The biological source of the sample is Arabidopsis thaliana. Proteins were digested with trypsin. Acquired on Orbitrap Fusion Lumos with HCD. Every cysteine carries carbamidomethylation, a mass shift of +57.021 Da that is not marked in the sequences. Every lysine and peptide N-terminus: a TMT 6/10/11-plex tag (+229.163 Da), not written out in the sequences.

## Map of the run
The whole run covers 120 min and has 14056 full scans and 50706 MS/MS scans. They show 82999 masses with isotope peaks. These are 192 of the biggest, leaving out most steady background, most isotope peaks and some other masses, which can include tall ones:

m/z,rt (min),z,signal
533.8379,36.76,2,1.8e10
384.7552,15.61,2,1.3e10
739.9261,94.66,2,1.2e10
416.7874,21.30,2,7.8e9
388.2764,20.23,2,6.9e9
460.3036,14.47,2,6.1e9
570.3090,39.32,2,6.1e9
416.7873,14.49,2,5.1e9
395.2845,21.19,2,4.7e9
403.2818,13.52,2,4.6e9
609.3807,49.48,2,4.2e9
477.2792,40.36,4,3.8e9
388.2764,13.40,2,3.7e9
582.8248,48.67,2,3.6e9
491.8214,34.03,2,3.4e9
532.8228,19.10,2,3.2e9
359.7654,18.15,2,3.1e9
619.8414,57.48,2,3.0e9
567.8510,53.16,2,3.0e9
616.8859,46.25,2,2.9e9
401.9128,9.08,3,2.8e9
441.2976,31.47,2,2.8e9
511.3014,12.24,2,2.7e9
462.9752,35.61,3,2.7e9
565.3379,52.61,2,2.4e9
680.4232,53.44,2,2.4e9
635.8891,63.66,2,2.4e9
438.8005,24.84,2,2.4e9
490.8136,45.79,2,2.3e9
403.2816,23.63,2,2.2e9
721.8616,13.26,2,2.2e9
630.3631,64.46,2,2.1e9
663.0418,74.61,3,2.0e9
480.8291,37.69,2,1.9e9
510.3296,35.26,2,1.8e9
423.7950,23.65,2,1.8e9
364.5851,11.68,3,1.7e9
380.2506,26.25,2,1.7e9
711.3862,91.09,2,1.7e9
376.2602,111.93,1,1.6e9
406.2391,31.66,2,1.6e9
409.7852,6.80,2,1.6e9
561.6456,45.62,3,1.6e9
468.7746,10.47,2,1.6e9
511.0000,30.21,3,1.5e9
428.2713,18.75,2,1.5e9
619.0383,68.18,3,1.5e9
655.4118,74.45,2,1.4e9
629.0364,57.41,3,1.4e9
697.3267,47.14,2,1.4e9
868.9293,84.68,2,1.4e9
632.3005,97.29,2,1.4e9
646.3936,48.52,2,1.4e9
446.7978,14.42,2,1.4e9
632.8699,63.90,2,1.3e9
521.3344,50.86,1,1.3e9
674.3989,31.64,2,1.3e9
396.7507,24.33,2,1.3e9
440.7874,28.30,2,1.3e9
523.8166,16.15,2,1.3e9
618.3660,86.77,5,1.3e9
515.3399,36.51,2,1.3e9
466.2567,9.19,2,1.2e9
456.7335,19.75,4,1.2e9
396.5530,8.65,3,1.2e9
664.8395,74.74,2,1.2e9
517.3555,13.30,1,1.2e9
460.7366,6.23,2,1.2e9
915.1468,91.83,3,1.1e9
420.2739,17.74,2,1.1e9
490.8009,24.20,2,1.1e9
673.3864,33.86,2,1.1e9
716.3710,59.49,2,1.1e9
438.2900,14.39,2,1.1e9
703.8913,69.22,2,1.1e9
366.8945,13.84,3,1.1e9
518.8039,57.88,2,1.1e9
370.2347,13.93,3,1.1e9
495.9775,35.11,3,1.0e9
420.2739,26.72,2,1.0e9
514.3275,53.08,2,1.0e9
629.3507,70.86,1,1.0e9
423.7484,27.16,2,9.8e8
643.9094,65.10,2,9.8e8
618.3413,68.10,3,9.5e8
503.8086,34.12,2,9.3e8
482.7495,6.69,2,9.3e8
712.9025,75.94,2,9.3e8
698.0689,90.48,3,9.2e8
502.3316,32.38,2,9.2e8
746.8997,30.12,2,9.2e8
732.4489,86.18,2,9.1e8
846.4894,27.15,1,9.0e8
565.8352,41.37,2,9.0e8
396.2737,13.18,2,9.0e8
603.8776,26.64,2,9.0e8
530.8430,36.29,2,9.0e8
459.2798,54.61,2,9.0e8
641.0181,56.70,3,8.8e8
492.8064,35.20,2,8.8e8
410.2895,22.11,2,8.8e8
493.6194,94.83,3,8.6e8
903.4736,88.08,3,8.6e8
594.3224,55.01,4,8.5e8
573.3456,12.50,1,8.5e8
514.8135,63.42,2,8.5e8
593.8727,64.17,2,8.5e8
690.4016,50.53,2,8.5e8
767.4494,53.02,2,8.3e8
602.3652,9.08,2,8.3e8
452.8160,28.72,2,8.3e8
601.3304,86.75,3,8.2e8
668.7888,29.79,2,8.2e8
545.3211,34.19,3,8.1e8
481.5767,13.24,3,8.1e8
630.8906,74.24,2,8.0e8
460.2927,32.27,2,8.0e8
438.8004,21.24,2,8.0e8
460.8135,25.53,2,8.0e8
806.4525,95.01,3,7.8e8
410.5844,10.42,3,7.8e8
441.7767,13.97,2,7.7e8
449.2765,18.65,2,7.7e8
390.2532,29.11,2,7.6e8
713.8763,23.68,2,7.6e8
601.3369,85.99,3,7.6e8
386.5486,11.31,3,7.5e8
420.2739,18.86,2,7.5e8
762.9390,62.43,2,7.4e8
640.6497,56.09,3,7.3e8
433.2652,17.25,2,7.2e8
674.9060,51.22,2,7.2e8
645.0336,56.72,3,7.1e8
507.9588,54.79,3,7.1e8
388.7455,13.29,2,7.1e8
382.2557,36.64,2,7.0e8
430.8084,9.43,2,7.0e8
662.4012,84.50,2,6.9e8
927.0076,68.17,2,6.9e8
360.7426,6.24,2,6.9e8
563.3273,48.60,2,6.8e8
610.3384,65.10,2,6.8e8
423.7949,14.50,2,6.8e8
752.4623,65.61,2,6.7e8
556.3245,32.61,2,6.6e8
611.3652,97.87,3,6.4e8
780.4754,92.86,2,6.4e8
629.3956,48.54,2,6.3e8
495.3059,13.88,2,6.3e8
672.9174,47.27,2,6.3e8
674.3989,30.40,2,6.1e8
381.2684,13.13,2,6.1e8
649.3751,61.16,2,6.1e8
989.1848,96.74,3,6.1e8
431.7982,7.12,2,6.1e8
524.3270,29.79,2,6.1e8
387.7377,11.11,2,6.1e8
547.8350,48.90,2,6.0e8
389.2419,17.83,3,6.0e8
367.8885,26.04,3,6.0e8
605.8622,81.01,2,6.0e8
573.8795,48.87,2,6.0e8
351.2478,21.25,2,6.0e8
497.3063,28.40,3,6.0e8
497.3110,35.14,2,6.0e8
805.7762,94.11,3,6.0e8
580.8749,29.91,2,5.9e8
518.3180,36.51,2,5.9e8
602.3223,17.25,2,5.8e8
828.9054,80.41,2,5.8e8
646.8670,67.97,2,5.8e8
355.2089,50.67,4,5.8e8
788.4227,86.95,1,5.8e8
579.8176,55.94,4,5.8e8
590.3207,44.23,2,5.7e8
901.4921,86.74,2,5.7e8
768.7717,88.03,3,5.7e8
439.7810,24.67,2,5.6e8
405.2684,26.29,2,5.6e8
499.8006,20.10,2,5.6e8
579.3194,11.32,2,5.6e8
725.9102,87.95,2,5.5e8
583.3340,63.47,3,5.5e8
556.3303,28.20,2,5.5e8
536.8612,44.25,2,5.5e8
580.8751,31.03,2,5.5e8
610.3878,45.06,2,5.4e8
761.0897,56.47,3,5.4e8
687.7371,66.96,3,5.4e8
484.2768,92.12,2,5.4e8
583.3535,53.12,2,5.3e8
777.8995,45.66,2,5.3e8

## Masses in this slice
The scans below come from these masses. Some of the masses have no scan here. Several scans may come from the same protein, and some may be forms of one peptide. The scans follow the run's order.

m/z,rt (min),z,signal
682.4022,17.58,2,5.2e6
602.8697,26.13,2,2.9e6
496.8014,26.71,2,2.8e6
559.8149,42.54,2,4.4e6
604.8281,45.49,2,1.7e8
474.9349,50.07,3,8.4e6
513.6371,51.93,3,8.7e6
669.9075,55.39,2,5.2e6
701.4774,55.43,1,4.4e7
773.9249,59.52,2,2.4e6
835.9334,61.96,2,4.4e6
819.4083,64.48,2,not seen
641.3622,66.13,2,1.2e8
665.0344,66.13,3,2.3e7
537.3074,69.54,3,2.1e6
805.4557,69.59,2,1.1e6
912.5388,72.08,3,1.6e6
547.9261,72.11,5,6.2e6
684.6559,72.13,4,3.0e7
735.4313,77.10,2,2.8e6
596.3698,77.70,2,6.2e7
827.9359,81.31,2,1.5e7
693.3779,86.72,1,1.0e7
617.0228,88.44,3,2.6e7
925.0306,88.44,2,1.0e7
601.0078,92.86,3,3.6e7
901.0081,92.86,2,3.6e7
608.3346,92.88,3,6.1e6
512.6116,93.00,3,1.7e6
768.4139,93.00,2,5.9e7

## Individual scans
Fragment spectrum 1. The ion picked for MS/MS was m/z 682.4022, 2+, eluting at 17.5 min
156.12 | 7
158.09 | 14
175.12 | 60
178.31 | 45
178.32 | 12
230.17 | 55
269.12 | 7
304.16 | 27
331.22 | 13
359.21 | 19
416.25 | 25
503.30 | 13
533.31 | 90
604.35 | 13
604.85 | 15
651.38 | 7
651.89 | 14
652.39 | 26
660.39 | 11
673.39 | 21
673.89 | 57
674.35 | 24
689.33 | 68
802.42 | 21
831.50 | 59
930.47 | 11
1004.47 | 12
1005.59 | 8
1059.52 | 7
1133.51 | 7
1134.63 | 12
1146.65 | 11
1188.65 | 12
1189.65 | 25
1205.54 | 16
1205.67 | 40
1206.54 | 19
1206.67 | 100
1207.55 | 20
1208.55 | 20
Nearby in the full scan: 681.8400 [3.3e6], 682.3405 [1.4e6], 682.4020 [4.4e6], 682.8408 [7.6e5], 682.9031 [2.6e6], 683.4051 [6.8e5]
Top candidate: EKDISGTR
How sure: likely
Source protein: Magnesium-chelatase subunit ChlD, chloroplastic (CHLD, Q9SJE1), if the peptide is right
Peak labels:
158.09  y1-NH3
175.12  y1
230.17  cleaved tag
331.22  a1
359.21  b1
503.30  y7^2
533.31  y5
673.39  p-H2O^2
673.89  p-NH3^2
831.50  b3
1005.59  y7
Likely interfering peptide: ETNDIQEER (2+), giving y2 304.16, y5 674.35, b4 689.33, b5 802.42, b6 930.47, y8 1004.47, b7 1059.52

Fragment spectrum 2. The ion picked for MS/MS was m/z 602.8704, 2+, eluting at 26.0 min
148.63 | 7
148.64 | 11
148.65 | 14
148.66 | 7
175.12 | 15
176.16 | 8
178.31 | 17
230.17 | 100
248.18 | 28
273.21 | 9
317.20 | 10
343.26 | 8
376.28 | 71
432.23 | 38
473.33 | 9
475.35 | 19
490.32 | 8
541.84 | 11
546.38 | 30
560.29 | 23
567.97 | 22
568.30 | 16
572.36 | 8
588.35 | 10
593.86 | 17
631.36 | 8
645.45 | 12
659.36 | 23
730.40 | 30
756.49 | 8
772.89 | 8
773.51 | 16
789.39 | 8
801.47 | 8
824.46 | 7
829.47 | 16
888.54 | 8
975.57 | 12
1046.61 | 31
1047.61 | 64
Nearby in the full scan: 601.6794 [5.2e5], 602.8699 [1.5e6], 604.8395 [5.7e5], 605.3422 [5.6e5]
Top candidate: SDQVAVK
How sure: near certain
Source protein: Protein SWEETIE (SWEETIE, F4HRS2)
Peak labels:
230.17  cleaved tag
317.20  b1
376.28  y1
432.23  b2
475.35  y2
546.38  y3
560.29  b3
593.86  p-H2O^2
631.36  a4
645.45  y4
659.36  b4
730.40  b5
756.49  y5-NH3
773.51  y5
801.47  a6
829.47  b6
888.54  y6

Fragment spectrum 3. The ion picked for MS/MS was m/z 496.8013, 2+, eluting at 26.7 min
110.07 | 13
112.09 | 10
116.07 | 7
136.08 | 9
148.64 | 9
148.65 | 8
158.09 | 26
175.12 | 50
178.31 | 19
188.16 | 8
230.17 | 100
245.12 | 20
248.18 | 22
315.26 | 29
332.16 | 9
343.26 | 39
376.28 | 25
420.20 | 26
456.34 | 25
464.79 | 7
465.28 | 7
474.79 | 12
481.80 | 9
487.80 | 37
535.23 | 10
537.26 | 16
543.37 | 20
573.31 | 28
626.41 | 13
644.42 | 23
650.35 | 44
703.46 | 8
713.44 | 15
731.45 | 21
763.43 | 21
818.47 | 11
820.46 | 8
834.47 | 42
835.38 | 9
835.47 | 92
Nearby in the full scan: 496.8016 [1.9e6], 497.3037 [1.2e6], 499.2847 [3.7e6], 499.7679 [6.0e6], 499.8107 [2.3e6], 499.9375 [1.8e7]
Top candidate: LSITSSR
How sure: long shot
Other contenders: LSLTSSR (long shot); LISTSSR (long shot)
Source protein: U-box domain-containing protein 6 (PUB6, O48700) (or a close relative), if the peptide is right
Peak labels for the first candidate:
112.09  imm(R-NH3)
158.09  y1-NH3
175.12  y1
230.17  cleaved tag
245.12  y2-NH3
315.26  a1
332.16  y3-NH3
343.26  b1
487.80  p-H2O^2
543.37  b3
626.41  b4-H2O
644.42  b4
650.35  y6
703.46  a5
713.44  b5-H2O
731.45  b5

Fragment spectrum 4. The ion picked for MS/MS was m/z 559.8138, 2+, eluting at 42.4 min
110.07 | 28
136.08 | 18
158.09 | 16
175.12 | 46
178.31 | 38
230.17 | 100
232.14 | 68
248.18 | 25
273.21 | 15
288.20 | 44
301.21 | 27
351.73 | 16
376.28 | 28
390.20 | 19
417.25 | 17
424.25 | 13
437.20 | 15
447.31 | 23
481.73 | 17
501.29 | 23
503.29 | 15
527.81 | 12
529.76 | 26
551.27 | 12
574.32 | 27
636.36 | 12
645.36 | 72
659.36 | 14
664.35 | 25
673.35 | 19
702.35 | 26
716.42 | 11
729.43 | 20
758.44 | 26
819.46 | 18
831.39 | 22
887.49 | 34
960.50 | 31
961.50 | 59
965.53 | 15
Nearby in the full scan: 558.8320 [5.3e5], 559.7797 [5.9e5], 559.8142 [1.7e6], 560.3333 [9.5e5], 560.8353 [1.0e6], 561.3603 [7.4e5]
Top candidate: CLAAIEGR
How sure: near certain
Source protein: Magnesium-chelatase subunit ChlD, chloroplastic (CHLD, Q9SJE1)
Peak labels:
158.09  y1-NH3
175.12  y1
230.17  cleaved tag
232.14  y2
390.20  b1
503.29  b2
574.32  b3
645.36  b4
729.43  y7
758.44  b5
887.49  b6

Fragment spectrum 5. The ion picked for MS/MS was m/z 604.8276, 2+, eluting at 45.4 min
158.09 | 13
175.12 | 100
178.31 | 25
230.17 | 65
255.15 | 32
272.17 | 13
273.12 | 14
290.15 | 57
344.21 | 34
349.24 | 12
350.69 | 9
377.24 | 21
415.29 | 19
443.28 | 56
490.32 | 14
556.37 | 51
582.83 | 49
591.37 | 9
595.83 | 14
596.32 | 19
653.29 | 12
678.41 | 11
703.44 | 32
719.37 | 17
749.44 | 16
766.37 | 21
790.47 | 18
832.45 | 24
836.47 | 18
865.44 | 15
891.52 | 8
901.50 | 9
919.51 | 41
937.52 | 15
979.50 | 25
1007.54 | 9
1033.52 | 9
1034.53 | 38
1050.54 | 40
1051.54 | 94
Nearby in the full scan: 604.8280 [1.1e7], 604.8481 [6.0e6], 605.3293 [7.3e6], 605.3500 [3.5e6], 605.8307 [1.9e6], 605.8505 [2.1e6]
Top candidate: NVIFSEDR
How sure: near certain
Source protein: Magnesium-chelatase subunit ChlD, chloroplastic (CHLD, Q9SJE1)
Peak labels:
158.09  y1-NH3
175.12  y1
230.17  cleaved tag
273.12  y2-NH3
290.15  y2
344.21  b1
415.29  a2
443.28  b2
556.37  b3
596.32  p-NH3^2
653.29  y5
703.44  b4
766.37  y6
790.47  b5
865.44  y7
891.52  a6
901.50  b6-H2O
919.51  b6
1034.53  b7

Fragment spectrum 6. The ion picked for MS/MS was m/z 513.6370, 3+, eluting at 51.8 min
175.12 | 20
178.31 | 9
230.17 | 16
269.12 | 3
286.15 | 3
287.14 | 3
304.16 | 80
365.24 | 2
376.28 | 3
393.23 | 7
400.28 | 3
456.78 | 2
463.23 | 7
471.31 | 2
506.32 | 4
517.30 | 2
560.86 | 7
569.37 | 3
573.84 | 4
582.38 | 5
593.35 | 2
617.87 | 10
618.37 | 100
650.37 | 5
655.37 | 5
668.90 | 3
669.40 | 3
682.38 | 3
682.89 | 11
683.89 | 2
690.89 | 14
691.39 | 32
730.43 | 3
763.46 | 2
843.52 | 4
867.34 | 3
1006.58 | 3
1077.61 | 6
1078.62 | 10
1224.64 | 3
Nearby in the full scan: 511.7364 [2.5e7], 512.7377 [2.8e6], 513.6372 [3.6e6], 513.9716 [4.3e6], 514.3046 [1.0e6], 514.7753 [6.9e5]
Top candidate: YLSGLKDER
How sure: near certain
Source protein: 6-phosphogluconate dehydrogenase, decarboxylating 1, chloroplastic (PGD1, Q9SH69) (or a close relative)
Peak labels:
175.12  y1
230.17  cleaved tag
286.15  y2-H2O
287.14  y2-NH3
304.16  y2
365.24  a1
393.23  b1
506.32  b2
517.30  y7^2
560.86  b6^2
573.84  y8^2
593.35  b3
618.37  b7^2
650.37  b4
682.89  b8^2
763.46  b5

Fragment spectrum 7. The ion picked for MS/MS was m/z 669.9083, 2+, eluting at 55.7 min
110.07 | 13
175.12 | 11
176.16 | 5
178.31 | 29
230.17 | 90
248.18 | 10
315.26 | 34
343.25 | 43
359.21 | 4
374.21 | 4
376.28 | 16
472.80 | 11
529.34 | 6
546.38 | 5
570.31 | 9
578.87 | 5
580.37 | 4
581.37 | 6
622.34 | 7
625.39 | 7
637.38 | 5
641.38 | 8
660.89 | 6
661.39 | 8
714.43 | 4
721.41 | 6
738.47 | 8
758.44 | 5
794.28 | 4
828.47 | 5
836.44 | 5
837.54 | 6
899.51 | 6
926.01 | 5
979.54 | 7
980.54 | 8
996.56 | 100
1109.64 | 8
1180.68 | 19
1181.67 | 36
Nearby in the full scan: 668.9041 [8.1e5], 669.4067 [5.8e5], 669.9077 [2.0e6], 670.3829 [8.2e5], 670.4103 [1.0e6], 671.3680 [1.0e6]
Top candidate: LPANLVQAQR
How sure: near certain
Source protein: 6-phosphogluconate dehydrogenase, decarboxylating 1, chloroplastic (PGD1, Q9SH69) (or a close relative)
Peak labels:
175.12  y1
230.17  cleaved tag
315.26  a1
343.25  b1
374.21  y3
625.39  b4
661.39  p-NH3^2
714.43  y6
738.47  b5
828.47  y7
837.54  b6
899.51  y8
979.54  y9-NH3
980.54  y9-NH3+i
996.56  y9

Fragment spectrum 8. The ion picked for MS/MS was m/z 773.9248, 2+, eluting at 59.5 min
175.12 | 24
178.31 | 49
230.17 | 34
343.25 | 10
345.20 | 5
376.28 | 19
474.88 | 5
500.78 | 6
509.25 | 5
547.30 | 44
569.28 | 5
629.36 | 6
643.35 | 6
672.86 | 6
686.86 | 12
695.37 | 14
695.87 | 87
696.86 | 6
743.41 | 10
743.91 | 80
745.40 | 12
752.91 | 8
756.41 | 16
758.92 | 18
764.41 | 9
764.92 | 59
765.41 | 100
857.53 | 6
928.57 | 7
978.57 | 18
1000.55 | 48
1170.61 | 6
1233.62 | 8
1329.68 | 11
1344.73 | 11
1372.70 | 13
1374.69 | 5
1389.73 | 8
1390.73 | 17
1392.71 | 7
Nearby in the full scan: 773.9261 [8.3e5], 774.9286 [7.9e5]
Top candidate: unassigned

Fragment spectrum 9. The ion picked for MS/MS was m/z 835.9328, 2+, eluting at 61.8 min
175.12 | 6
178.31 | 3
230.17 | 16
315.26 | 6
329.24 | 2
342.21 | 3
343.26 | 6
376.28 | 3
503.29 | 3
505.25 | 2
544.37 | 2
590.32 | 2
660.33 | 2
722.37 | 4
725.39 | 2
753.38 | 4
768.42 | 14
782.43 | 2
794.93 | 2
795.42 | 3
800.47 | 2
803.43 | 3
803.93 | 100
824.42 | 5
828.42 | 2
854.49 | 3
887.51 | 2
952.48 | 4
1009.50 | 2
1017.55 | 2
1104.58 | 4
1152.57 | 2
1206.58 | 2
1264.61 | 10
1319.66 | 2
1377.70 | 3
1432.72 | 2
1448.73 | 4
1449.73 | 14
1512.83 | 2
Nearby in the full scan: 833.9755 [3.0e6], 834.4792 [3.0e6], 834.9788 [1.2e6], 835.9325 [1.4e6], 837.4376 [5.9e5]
Top candidate: ICSYAQGM(+15.99)NLLR
How sure: toss-up
Other contenders: ICSYAQGM(+15.99)NLIR (long shot)
Leucine and isoleucine cannot be told apart here.
Source protein: 6-phosphogluconate dehydrogenase, decarboxylating 1, chloroplastic (PGD1, Q9SH69) (or a close relative)
Peak labels for the first candidate:
175.12  y1
230.17  cleaved tag
315.26  a1
343.26  b1
503.29  b2
590.32  b3
725.39  a4
753.38  b4
803.93  p-CH4SO^2
824.42  b5
854.49  y8-CH4SO
952.48  b6
1009.50  b7
1017.55  y9-CH4SO
1104.58  y10-CH4SO
1206.58  b9-CH4SO
1264.61  y11-CH4SO
1319.66  b10-CH4SO

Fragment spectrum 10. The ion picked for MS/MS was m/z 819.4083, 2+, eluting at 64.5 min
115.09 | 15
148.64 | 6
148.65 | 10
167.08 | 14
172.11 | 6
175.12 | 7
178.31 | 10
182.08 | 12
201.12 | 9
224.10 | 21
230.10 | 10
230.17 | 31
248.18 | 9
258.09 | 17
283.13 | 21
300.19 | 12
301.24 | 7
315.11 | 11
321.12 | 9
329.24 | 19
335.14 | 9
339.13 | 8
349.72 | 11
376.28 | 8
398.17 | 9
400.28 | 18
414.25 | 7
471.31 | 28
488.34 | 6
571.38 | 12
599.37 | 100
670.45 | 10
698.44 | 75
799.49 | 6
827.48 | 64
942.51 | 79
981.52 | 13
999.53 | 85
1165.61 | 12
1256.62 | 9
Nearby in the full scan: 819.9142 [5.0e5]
Top candidate: VAAQVEDGPCVTY
How sure: near certain
Source protein: 6-phosphogluconate dehydrogenase, decarboxylating 1, chloroplastic (PGD1, Q9SH69) (or a close relative)
Peak labels:
182.08  y1
201.12  internal VT
230.10  internal PC-CO
230.17  cleaved tag
258.09  internal PC
283.13  y2
301.24  a1
315.11  internal GPC
329.24  b1
400.28  b2
471.31  b3
571.38  a4
599.37  b4
670.45  a5
698.44  b5
799.49  a6
827.48  b6
942.51  b7
981.52  b8-H2O
999.53  b8
1256.62  b10

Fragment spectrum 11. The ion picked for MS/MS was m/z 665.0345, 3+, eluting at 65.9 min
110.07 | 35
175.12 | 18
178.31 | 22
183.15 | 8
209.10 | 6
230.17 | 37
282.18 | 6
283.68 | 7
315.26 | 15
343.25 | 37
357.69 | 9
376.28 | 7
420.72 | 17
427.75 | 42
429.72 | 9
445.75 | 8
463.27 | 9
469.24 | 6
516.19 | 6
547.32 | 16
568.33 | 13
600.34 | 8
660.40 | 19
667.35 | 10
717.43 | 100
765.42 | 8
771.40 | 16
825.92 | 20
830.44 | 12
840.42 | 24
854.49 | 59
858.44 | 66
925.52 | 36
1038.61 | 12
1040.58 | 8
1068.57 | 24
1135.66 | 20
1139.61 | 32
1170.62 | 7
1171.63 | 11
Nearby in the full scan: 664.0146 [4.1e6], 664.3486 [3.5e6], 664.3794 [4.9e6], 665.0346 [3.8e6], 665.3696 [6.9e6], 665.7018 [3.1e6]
Top candidate: LPCGGGSPLAHGLTTAVR
How sure: near certain
Source protein: Magnesium-chelatase subunit ChlD, chloroplastic (CHLD, Q9SJE1)
Peak labels:
110.07  imm(H)
175.12  y1
209.10  internal AH
230.17  cleaved tag
282.18  internal PLA
315.26  a1
343.25  b1
427.75  y8^2
463.27  y9^2
516.19  internal PCGGGS
547.32  y5
568.33  y11^2
600.34  b3
660.40  y6
667.35  b12^2
717.43  y7
765.42  b14-H2O^2
771.40  b6
825.92  y17^2
830.44  a7
840.42  b7-H2O
854.49  y8
858.44  b7
925.52  y9
1038.61  y10
1040.58  a9
1068.57  b9
1135.66  y11
1139.61  b10

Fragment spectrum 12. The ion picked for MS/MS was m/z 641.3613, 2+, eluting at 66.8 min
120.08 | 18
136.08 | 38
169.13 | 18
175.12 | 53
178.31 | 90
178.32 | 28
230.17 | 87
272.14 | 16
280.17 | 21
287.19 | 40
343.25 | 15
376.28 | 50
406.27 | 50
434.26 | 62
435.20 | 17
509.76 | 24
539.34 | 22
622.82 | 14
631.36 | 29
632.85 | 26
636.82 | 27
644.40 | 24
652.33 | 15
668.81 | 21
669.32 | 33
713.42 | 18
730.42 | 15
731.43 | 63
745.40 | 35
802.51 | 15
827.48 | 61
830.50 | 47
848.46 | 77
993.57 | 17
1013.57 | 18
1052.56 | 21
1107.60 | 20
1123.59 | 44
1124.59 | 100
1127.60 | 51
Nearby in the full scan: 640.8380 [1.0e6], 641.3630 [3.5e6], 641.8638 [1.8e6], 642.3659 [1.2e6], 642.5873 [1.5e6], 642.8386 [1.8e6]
Top candidate: GFPISVYNR
How sure: near certain
Source protein: 6-phosphogluconate dehydrogenase, decarboxylating 1, chloroplastic (PGD1, Q9SH69) (or a close relative)
Peak labels:
120.08  imm(F)
136.08  imm(Y)
175.12  y1
230.17  cleaved tag
272.14  y2-NH3
287.19  b1
406.27  a2
434.26  b2
435.20  y3-NH3
632.85  p-NH3^2
644.40  b4
713.42  b5-H2O
731.43  b5
802.51  a6
830.50  b6
848.46  y7
993.57  b7
1107.60  b8

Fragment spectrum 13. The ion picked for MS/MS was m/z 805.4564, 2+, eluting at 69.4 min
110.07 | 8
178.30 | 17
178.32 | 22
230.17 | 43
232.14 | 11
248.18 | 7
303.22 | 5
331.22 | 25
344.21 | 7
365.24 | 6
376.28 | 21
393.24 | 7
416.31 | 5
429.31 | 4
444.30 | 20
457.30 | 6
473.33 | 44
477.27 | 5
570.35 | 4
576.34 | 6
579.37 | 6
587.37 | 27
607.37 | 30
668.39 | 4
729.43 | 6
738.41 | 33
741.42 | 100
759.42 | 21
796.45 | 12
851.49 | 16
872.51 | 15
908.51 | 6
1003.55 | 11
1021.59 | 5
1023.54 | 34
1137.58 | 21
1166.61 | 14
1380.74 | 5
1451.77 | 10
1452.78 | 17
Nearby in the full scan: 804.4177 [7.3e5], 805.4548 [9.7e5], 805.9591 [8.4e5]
Top candidate: TLYMIGDNPK
How sure: near certain
Source protein: Hydrolase family protein / HAD-superfamily protein (At3g45740, A0A5S9XI54)
Peak labels:
230.17  cleaved tag
303.22  a1
331.22  b1
376.28  y1
416.31  a2
444.30  b2
473.33  y2
570.35  y3-NH3
579.37  a3
587.37  y3
607.37  b3
738.41  b4
759.42  y5
796.45  p-H2O^2
851.49  b5
872.51  y6
908.51  b6
1003.55  y7
1023.54  b7
1137.58  b8
1166.61  y8

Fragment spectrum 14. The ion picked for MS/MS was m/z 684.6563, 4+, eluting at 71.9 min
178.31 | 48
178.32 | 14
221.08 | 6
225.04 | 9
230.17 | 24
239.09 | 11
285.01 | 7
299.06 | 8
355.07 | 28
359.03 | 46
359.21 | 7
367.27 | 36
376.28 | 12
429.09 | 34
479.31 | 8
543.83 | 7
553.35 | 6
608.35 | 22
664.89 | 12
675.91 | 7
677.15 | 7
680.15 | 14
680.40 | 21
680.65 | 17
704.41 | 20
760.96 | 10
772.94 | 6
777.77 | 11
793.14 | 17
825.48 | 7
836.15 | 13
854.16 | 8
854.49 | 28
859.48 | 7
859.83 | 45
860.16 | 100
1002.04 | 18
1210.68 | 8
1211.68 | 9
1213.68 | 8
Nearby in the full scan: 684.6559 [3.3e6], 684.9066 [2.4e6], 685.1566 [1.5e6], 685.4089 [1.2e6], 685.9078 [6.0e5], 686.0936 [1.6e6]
Top candidate: EAGLKEEIGSASSGIDKK
How sure: near certain
Source protein: 6-phosphogluconate dehydrogenase, decarboxylating 1, chloroplastic (PGD1, Q9SH69)
Peak labels:
230.17  cleaved tag
359.21  b1
367.27  y2^2
376.28  y1
479.31  b5^2
543.83  b6^2
553.35  y6^2
608.35  b7^2
664.89  b8^2
675.91  y9^2
680.15  p-H2O^4
680.40  p-NH3^4
680.65  p-NH3^4+i
704.41  y10^2
760.96  y11^2
793.14  y17^3
825.48  y12^2
859.48  b13^2
1002.04  b16^2

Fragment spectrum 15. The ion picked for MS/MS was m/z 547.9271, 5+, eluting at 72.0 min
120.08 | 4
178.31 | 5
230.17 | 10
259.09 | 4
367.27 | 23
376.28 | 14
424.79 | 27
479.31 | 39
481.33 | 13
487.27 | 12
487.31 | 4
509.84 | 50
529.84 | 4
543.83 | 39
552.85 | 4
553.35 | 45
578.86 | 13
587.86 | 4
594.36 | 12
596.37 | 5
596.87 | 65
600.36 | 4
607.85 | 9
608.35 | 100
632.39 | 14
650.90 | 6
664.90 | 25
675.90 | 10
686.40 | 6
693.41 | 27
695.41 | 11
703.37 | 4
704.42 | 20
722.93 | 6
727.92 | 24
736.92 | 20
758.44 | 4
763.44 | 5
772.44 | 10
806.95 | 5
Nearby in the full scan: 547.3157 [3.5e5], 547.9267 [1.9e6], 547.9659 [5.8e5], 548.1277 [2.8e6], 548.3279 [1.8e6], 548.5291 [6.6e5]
Same neutral mass as scan 14, in a different charge state and at about the same time. The peaks in common include scan 14's b6^2, b7^2, b8^2, y1, y2^2, y6^2, y9^2 and y10^2.
Top candidate: EAGLKEEIGSASSGIDKK
How sure: near certain
Source protein: 6-phosphogluconate dehydrogenase, decarboxylating 1, chloroplastic (PGD1, Q9SH69)
Peak labels:
230.17  cleaved tag
259.09  internal EE
367.27  y2^2
376.28  y1
424.79  y3^2
479.31  b5^2
481.33  y4^2
487.27  b3
487.31  internal KE
509.84  y5^2
543.83  b6^2
553.35  y6^2
587.86  y7-H2O^2
596.87  y7^2
600.36  b4
608.35  b7^2
632.39  y8^2
664.90  b8^2
675.90  y9^2
693.41  b9^2
695.41  y10-H2O^2
704.42  y10^2
727.92  b10-H2O^2
736.92  b10^2
763.44  b11-H2O^2
772.44  b11^2
806.95  b12-H2O^2

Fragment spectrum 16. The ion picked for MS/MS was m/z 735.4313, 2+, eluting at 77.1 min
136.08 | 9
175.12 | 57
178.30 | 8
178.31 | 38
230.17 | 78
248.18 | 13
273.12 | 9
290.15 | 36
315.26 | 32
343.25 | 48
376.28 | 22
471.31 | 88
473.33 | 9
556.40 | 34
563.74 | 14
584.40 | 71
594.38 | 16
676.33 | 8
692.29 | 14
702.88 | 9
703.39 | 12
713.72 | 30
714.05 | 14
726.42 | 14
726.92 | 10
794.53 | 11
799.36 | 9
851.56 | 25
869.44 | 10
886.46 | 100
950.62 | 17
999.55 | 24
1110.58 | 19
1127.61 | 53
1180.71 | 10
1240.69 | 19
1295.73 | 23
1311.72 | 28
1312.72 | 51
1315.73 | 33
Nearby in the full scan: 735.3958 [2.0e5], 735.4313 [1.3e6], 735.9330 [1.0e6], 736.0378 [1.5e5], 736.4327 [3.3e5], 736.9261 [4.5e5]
Top candidate: IQIPLGVTEDR
How sure: near certain
Source protein: Magnesium-chelatase subunit ChlD, chloroplastic (CHLD, Q9SJE1)
Peak labels:
175.12  y1
230.17  cleaved tag
273.12  y2-NH3
290.15  y2
315.26  a1
343.25  b1
471.31  b2
556.40  a3
584.40  b3
676.33  y6
726.42  p-H2O^2
726.92  p-NH3^2
794.53  b5
851.56  b6
869.44  y8-NH3
886.46  y8
950.62  b7
999.55  y9
1110.58  y10-NH3
1127.61  y10
1180.71  b9
1295.73  b10

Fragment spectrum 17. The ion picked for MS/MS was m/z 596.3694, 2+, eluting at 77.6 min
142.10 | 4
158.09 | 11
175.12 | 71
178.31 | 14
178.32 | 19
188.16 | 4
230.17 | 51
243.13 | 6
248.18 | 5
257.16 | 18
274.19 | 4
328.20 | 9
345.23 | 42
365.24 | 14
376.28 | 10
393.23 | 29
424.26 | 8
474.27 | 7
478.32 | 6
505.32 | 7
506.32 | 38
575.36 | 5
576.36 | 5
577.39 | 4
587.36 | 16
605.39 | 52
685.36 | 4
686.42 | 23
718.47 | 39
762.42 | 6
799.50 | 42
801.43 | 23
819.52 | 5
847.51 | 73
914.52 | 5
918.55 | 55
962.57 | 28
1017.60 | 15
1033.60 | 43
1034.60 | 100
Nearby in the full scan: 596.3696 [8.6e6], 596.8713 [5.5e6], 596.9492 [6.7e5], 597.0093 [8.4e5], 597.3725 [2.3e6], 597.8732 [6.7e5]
Top candidate: YLVLEAVR
How sure: near certain
Source protein: Magnesium-chelatase subunit ChlD, chloroplastic (CHLD, Q9SJE1)
Peak labels:
158.09  y1-NH3
175.12  y1
230.17  cleaved tag
243.13  internal LE
257.16  y2-NH3
274.19  y2
328.20  y3-NH3
345.23  y3
365.24  a1
393.23  b1
474.27  y4
478.32  a2
506.32  b2
577.39  a3
587.36  y5
605.39  b3
686.42  y6
718.47  b4
799.50  y7
819.52  a5
847.51  b5
918.55  b6
Likely interfering peptide: VAGASADILDAAEK (3+), giving y1 376.28, y2 505.32, y3 576.36, y5 762.42, b7 801.43, b8 914.52

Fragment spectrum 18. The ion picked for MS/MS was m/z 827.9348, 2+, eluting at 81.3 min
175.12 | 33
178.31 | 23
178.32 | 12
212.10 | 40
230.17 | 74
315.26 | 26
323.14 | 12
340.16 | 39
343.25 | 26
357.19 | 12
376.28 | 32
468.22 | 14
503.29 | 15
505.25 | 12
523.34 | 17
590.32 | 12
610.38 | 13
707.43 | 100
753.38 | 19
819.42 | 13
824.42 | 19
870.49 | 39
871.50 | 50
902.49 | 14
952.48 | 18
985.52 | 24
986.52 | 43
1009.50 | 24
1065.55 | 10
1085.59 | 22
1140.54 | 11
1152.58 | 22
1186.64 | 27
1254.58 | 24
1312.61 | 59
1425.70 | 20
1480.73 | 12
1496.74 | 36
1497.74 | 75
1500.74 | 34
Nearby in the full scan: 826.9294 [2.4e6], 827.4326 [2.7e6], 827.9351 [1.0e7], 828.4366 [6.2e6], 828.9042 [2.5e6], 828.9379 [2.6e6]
Top candidate: ICSYAQGMNLLR
How sure: toss-up
Other contenders: ICSYAQGMNLIR (toss-up)
Leucine and isoleucine cannot be told apart here.
Source protein: 6-phosphogluconate dehydrogenase, decarboxylating 1, chloroplastic (PGD1, Q9SH69) (or a close relative)
Peak labels for the first candidate:
175.12  y1
230.17  cleaved tag
315.26  a1
343.25  b1
503.29  b2
590.32  b3
753.38  b4
819.42  p-NH3^2
824.42  b5
902.49  y8
952.48  b6
1009.50  b7
1065.55  y9
1140.54  b8
1152.58  y10
1254.58  b9
1312.61  y11

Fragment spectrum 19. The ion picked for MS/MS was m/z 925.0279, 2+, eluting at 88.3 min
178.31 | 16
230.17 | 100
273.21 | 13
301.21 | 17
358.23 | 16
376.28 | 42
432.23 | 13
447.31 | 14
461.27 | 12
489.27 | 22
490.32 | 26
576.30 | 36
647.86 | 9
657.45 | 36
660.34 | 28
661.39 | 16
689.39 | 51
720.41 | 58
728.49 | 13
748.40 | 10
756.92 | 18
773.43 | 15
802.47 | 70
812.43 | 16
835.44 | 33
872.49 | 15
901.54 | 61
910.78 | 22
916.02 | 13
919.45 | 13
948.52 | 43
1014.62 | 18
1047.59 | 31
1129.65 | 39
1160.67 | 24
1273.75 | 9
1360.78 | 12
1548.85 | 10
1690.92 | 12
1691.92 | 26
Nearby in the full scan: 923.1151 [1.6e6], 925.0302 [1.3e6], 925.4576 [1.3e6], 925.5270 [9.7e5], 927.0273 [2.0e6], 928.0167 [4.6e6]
Top candidate: AGMSLLVIDTENK
How sure: near certain
Source protein: Magnesium-chelatase subunit ChlD, chloroplastic (CHLD, Q9SJE1)
Peak labels:
230.17  cleaved tag
273.21  a1
301.21  b1
358.23  b2
376.28  y1
461.27  a3
489.27  b3
490.32  y2
576.30  b4
661.39  a5
689.39  b5
720.41  y4
802.47  b6
835.44  y5
901.54  b7
916.02  p-H2O^2
948.52  y6
1014.62  b8
1047.59  y7
1129.65  b9
1160.67  y8
1273.75  y9
1360.78  y10
1548.85  y12

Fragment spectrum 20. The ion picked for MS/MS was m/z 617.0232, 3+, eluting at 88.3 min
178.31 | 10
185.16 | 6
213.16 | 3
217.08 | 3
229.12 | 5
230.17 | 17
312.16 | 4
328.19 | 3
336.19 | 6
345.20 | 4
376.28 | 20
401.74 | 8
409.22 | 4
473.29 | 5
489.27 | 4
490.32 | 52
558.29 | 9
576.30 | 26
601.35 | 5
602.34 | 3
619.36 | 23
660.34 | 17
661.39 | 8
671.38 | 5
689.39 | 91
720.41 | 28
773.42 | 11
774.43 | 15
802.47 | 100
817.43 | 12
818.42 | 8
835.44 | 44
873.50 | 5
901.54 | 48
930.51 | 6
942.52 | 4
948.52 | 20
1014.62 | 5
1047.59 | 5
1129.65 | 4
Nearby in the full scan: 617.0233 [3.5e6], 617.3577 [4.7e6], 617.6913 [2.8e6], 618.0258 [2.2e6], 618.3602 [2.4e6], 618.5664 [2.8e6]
The same neutral mass as scan 19, in a different charge state and at about the same time. The peaks in common include that scan's b8, b9, y1, y2, y4, y5, y6 and y7.
Top candidate: AGMSLLVIDTENK
How sure: near certain
Source protein: Magnesium-chelatase subunit ChlD, chloroplastic (CHLD, Q9SJE1)
Peak labels:
185.16  internal LV-CO
213.16  internal LV
217.08  internal DT
229.12  internal ID
230.17  cleaved tag
328.19  internal VID
376.28  y1
409.22  y5-H2O^2
473.29  y2-NH3
489.27  b3
490.32  y2
558.29  b4-H2O
576.30  b4
601.35  y3-H2O
602.34  y3-NH3
619.36  y3
661.39  a5
671.38  b5-H2O
689.39  b5
720.41  y4
802.47  b6
817.43  y5-H2O
835.44  y5
901.54  b7
930.51  y6-H2O
948.52  y6
1014.62  b8
1047.59  y7
1129.65  b9

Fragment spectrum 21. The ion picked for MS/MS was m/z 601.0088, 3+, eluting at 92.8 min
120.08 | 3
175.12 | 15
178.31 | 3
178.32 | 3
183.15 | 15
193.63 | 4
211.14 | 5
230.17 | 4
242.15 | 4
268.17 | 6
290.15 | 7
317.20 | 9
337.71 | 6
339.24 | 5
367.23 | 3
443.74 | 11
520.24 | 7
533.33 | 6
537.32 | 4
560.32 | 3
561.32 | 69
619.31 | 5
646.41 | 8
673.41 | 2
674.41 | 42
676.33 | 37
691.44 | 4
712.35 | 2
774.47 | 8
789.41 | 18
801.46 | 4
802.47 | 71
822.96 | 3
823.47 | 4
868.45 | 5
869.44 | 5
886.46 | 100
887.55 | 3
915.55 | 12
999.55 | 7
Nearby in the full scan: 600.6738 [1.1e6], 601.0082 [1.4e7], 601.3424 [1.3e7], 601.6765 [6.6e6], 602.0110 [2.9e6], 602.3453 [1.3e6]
Against scan 16, the neutral mass is about 331.16 Da heavier. Shared peaks include that scan's y1, y2, y6, y8 and y9. Shifted by that mass: that scan's b1 to 674.41 (b4 here), b2 to 802.47 (b5 here), b3 to 915.55 (b6 here).
Top candidate: SPFIQIPLGVTEDR
How sure: near certain
Source protein: Magnesium-chelatase subunit ChlD, chloroplastic (CHLD, Q9SJE1)
Peak labels:
120.08  imm(F)
175.12  y1
183.15  internal IP-CO
211.14  internal IP
230.17  cleaved tag
242.15  internal IQ
268.17  internal PLG
290.15  y2
317.20  b1
367.23  internal PLGV
443.74  y8^2
520.24  y4
533.33  a3
561.32  b3
619.31  y5
646.41  a4
674.41  b4
676.33  y6
774.47  a5
789.41  y7
802.47  b5
868.45  y8-H2O
869.44  y8-NH3
886.46  y8
887.55  a6
915.55  b6
999.55  y9

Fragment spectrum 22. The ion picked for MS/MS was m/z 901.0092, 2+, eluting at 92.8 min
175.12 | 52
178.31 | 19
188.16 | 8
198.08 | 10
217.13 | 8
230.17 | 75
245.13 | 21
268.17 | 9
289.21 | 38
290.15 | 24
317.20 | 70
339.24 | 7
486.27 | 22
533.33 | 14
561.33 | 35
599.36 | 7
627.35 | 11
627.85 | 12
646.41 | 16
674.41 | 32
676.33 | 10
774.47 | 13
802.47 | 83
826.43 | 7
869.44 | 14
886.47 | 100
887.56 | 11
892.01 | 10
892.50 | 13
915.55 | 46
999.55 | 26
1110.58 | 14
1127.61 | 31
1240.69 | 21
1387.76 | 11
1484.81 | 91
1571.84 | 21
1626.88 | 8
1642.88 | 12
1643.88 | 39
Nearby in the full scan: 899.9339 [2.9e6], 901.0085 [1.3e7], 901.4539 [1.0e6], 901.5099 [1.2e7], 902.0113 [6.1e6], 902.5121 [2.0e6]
The same neutral mass as scan 21, at another charge and at about the same time. Recurring here: scan 21's b4, b5, b6, y1, y2, y6, y8 and y9.
Top candidate: SPFIQIPLGVTEDR
How sure: near certain
Source protein: Magnesium-chelatase subunit ChlD, chloroplastic (CHLD, Q9SJE1)
Peak labels:
175.12  y1
217.13  internal PF-CO
230.17  cleaved tag
245.13  internal PF
268.17  internal PLG
289.21  a1
290.15  y2
317.20  b1
486.27  internal PFIQ
533.33  a3
561.33  b3
599.36  internal PFIQI
646.41  a4
674.41  b4
676.33  y6
774.47  a5
802.47  b5
869.44  y8-NH3
886.47  y8
887.56  a6
892.01  p-H2O^2
892.50  p-H2O^2+i
915.55  b6
999.55  y9
1110.58  y10-NH3
1127.61  y10
1240.69  y11
1387.76  y12
1484.81  y13

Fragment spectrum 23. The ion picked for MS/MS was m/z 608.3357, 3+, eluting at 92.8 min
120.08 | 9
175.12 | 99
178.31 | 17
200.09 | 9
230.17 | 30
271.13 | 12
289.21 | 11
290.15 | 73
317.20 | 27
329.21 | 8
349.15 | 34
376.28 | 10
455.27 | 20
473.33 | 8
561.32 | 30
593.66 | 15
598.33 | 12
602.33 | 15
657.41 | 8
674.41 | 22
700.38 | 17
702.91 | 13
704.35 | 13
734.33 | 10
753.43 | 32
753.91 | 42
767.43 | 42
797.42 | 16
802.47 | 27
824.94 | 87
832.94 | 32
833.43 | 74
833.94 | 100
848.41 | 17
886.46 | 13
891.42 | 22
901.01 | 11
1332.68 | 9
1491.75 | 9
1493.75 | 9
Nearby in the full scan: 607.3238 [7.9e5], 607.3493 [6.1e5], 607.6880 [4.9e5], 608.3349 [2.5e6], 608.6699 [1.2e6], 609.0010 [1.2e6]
Top candidate: SPFIQIPLGVTEDR with a sodium ion in place of a proton (+21.982 Da) (unlocalised)
How sure: toss-up
Source protein: Magnesium-chelatase subunit ChlD, chloroplastic (CHLD, Q9SJE1), if the peptide is right
Peak labels:
120.08  imm(F)
175.12  y1
230.17  cleaved tag
289.21  a1
290.15  y2
317.20  b1
561.32  b3
602.33  p-H2O^3
674.41  b4
753.91  y13^2
802.47  b5
891.42  y8-NH3

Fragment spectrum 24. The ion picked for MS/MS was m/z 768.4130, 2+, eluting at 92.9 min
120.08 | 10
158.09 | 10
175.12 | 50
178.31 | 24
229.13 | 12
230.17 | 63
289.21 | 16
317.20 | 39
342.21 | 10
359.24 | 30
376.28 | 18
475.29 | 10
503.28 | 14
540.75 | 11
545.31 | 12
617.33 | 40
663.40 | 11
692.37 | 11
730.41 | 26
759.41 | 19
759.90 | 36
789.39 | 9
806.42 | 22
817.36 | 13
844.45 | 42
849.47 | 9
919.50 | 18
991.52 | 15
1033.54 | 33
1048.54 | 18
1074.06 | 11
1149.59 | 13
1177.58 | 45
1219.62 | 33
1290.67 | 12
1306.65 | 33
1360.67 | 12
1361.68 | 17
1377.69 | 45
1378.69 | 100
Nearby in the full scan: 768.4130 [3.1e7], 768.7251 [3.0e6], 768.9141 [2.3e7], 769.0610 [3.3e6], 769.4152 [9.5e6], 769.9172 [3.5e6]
Top candidate: SWNLNFGELAR
How sure: near certain
Source protein: 6-phosphogluconate dehydrogenase, decarboxylating 1, chloroplastic (PGD1, Q9SH69)
Peak labels:
120.08  imm(F)
158.09  y1-NH3
175.12  y1
229.13  y2-NH3
230.17  cleaved tag
289.21  a1
317.20  b1
342.21  y3-NH3
359.24  y3
475.29  a2
503.28  b2
545.31  y5
617.33  b3
692.37  y6
730.41  b4
759.41  p-H2O^2
759.90  p-NH3^2
789.39  y7-NH3
806.42  y7
844.45  b5
919.50  y8
991.52  b6
1033.54  y9
1048.54  b7
1149.59  a8
1177.58  b8
1219.62  y10
1290.67  b9

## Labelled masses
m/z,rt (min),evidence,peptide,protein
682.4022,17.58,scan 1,EKDISGTR (uncertain),"CHLD, if the peptide is right"
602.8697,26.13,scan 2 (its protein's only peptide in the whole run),SDQVAVK,SWEETIE (rests on one peptide)
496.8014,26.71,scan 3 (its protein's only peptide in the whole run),LSITSSR (only a guess),"PUB6 (or a close relative), if the peptide is right (rests on one peptide)"
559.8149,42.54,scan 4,CLAAIEGR,CHLD
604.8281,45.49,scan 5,NVIFSEDR,CHLD
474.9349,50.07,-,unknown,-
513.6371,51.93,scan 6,YLSGLKDER,PGD1 (or a close relative)
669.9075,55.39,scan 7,LPANLVQAQR,PGD1 (or a close relative)
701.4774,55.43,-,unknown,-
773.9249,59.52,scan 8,unknown,-
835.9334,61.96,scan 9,ICSYAQGM(+15.99)NLLR (I or L uncertain),PGD1 (or a close relative)
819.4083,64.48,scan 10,VAAQVEDGPCVTY,PGD1 (or a close relative)
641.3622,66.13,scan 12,GFPISVYNR,PGD1 (or a close relative)
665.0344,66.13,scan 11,LPCGGGSPLAHGLTTAVR,CHLD
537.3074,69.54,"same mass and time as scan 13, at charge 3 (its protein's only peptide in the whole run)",TLYMIGDNPK,Hydrolase family protein / HAD-superfamily protein (A0A5S9XI54) (rests on one peptide)
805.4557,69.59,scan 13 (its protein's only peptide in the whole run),TLYMIGDNPK,Hydrolase family protein / HAD-superfamily protein (A0A5S9XI54) (rests on one peptide)
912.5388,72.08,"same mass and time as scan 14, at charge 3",EAGLKEEIGSASSGIDKK,PGD1
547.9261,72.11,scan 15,EAGLKEEIGSASSGIDKK,PGD1
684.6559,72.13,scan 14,EAGLKEEIGSASSGIDKK,PGD1
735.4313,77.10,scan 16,IQIPLGVTEDR,CHLD
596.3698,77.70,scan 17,YLVLEAVR,CHLD
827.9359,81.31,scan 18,ICSYAQGMNLLR (I or L uncertain),PGD1 (or a close relative)
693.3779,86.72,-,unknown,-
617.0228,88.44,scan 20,AGMSLLVIDTENK,CHLD
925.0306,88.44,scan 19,AGMSLLVIDTENK,CHLD
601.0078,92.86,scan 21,SPFIQIPLGVTEDR,CHLD
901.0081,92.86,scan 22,SPFIQIPLGVTEDR,CHLD
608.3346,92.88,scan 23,SPFIQIPLGVTEDR + a sodium ion in place of a proton (+21.982 Da) (site open) (only a guess),"CHLD, if the peptide is right"
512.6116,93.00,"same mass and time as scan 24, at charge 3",SWNLNFGELAR,PGD1
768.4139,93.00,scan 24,SWNLNFGELAR,PGD1

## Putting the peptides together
- Scans 4, 5, 11, 16, 17, 19, 20, 21 and 22: 7 peptides of Magnesium-chelatase subunit ChlD, chloroplastic (CHLD, Q9SJE1). These scans cover residues 175-188, 346-353, 371-378, 489-496, 625-642 and 705-717 of its 760 residues. Scans 1 and 23 may belong here too.
- Scans 6, 7, 9, 10, 12, 14, 15, 18 and 24: 7 peptides of 6-phosphogluconate dehydrogenase, decarboxylating 1, chloroplastic (PGD1, Q9SH69). These scans cover residues 29-37, 165-177, 294-302, 311-328, 343-354, 361-371 and 449-458 of its 487 residues. 5 of the peptides could also come from a close relative.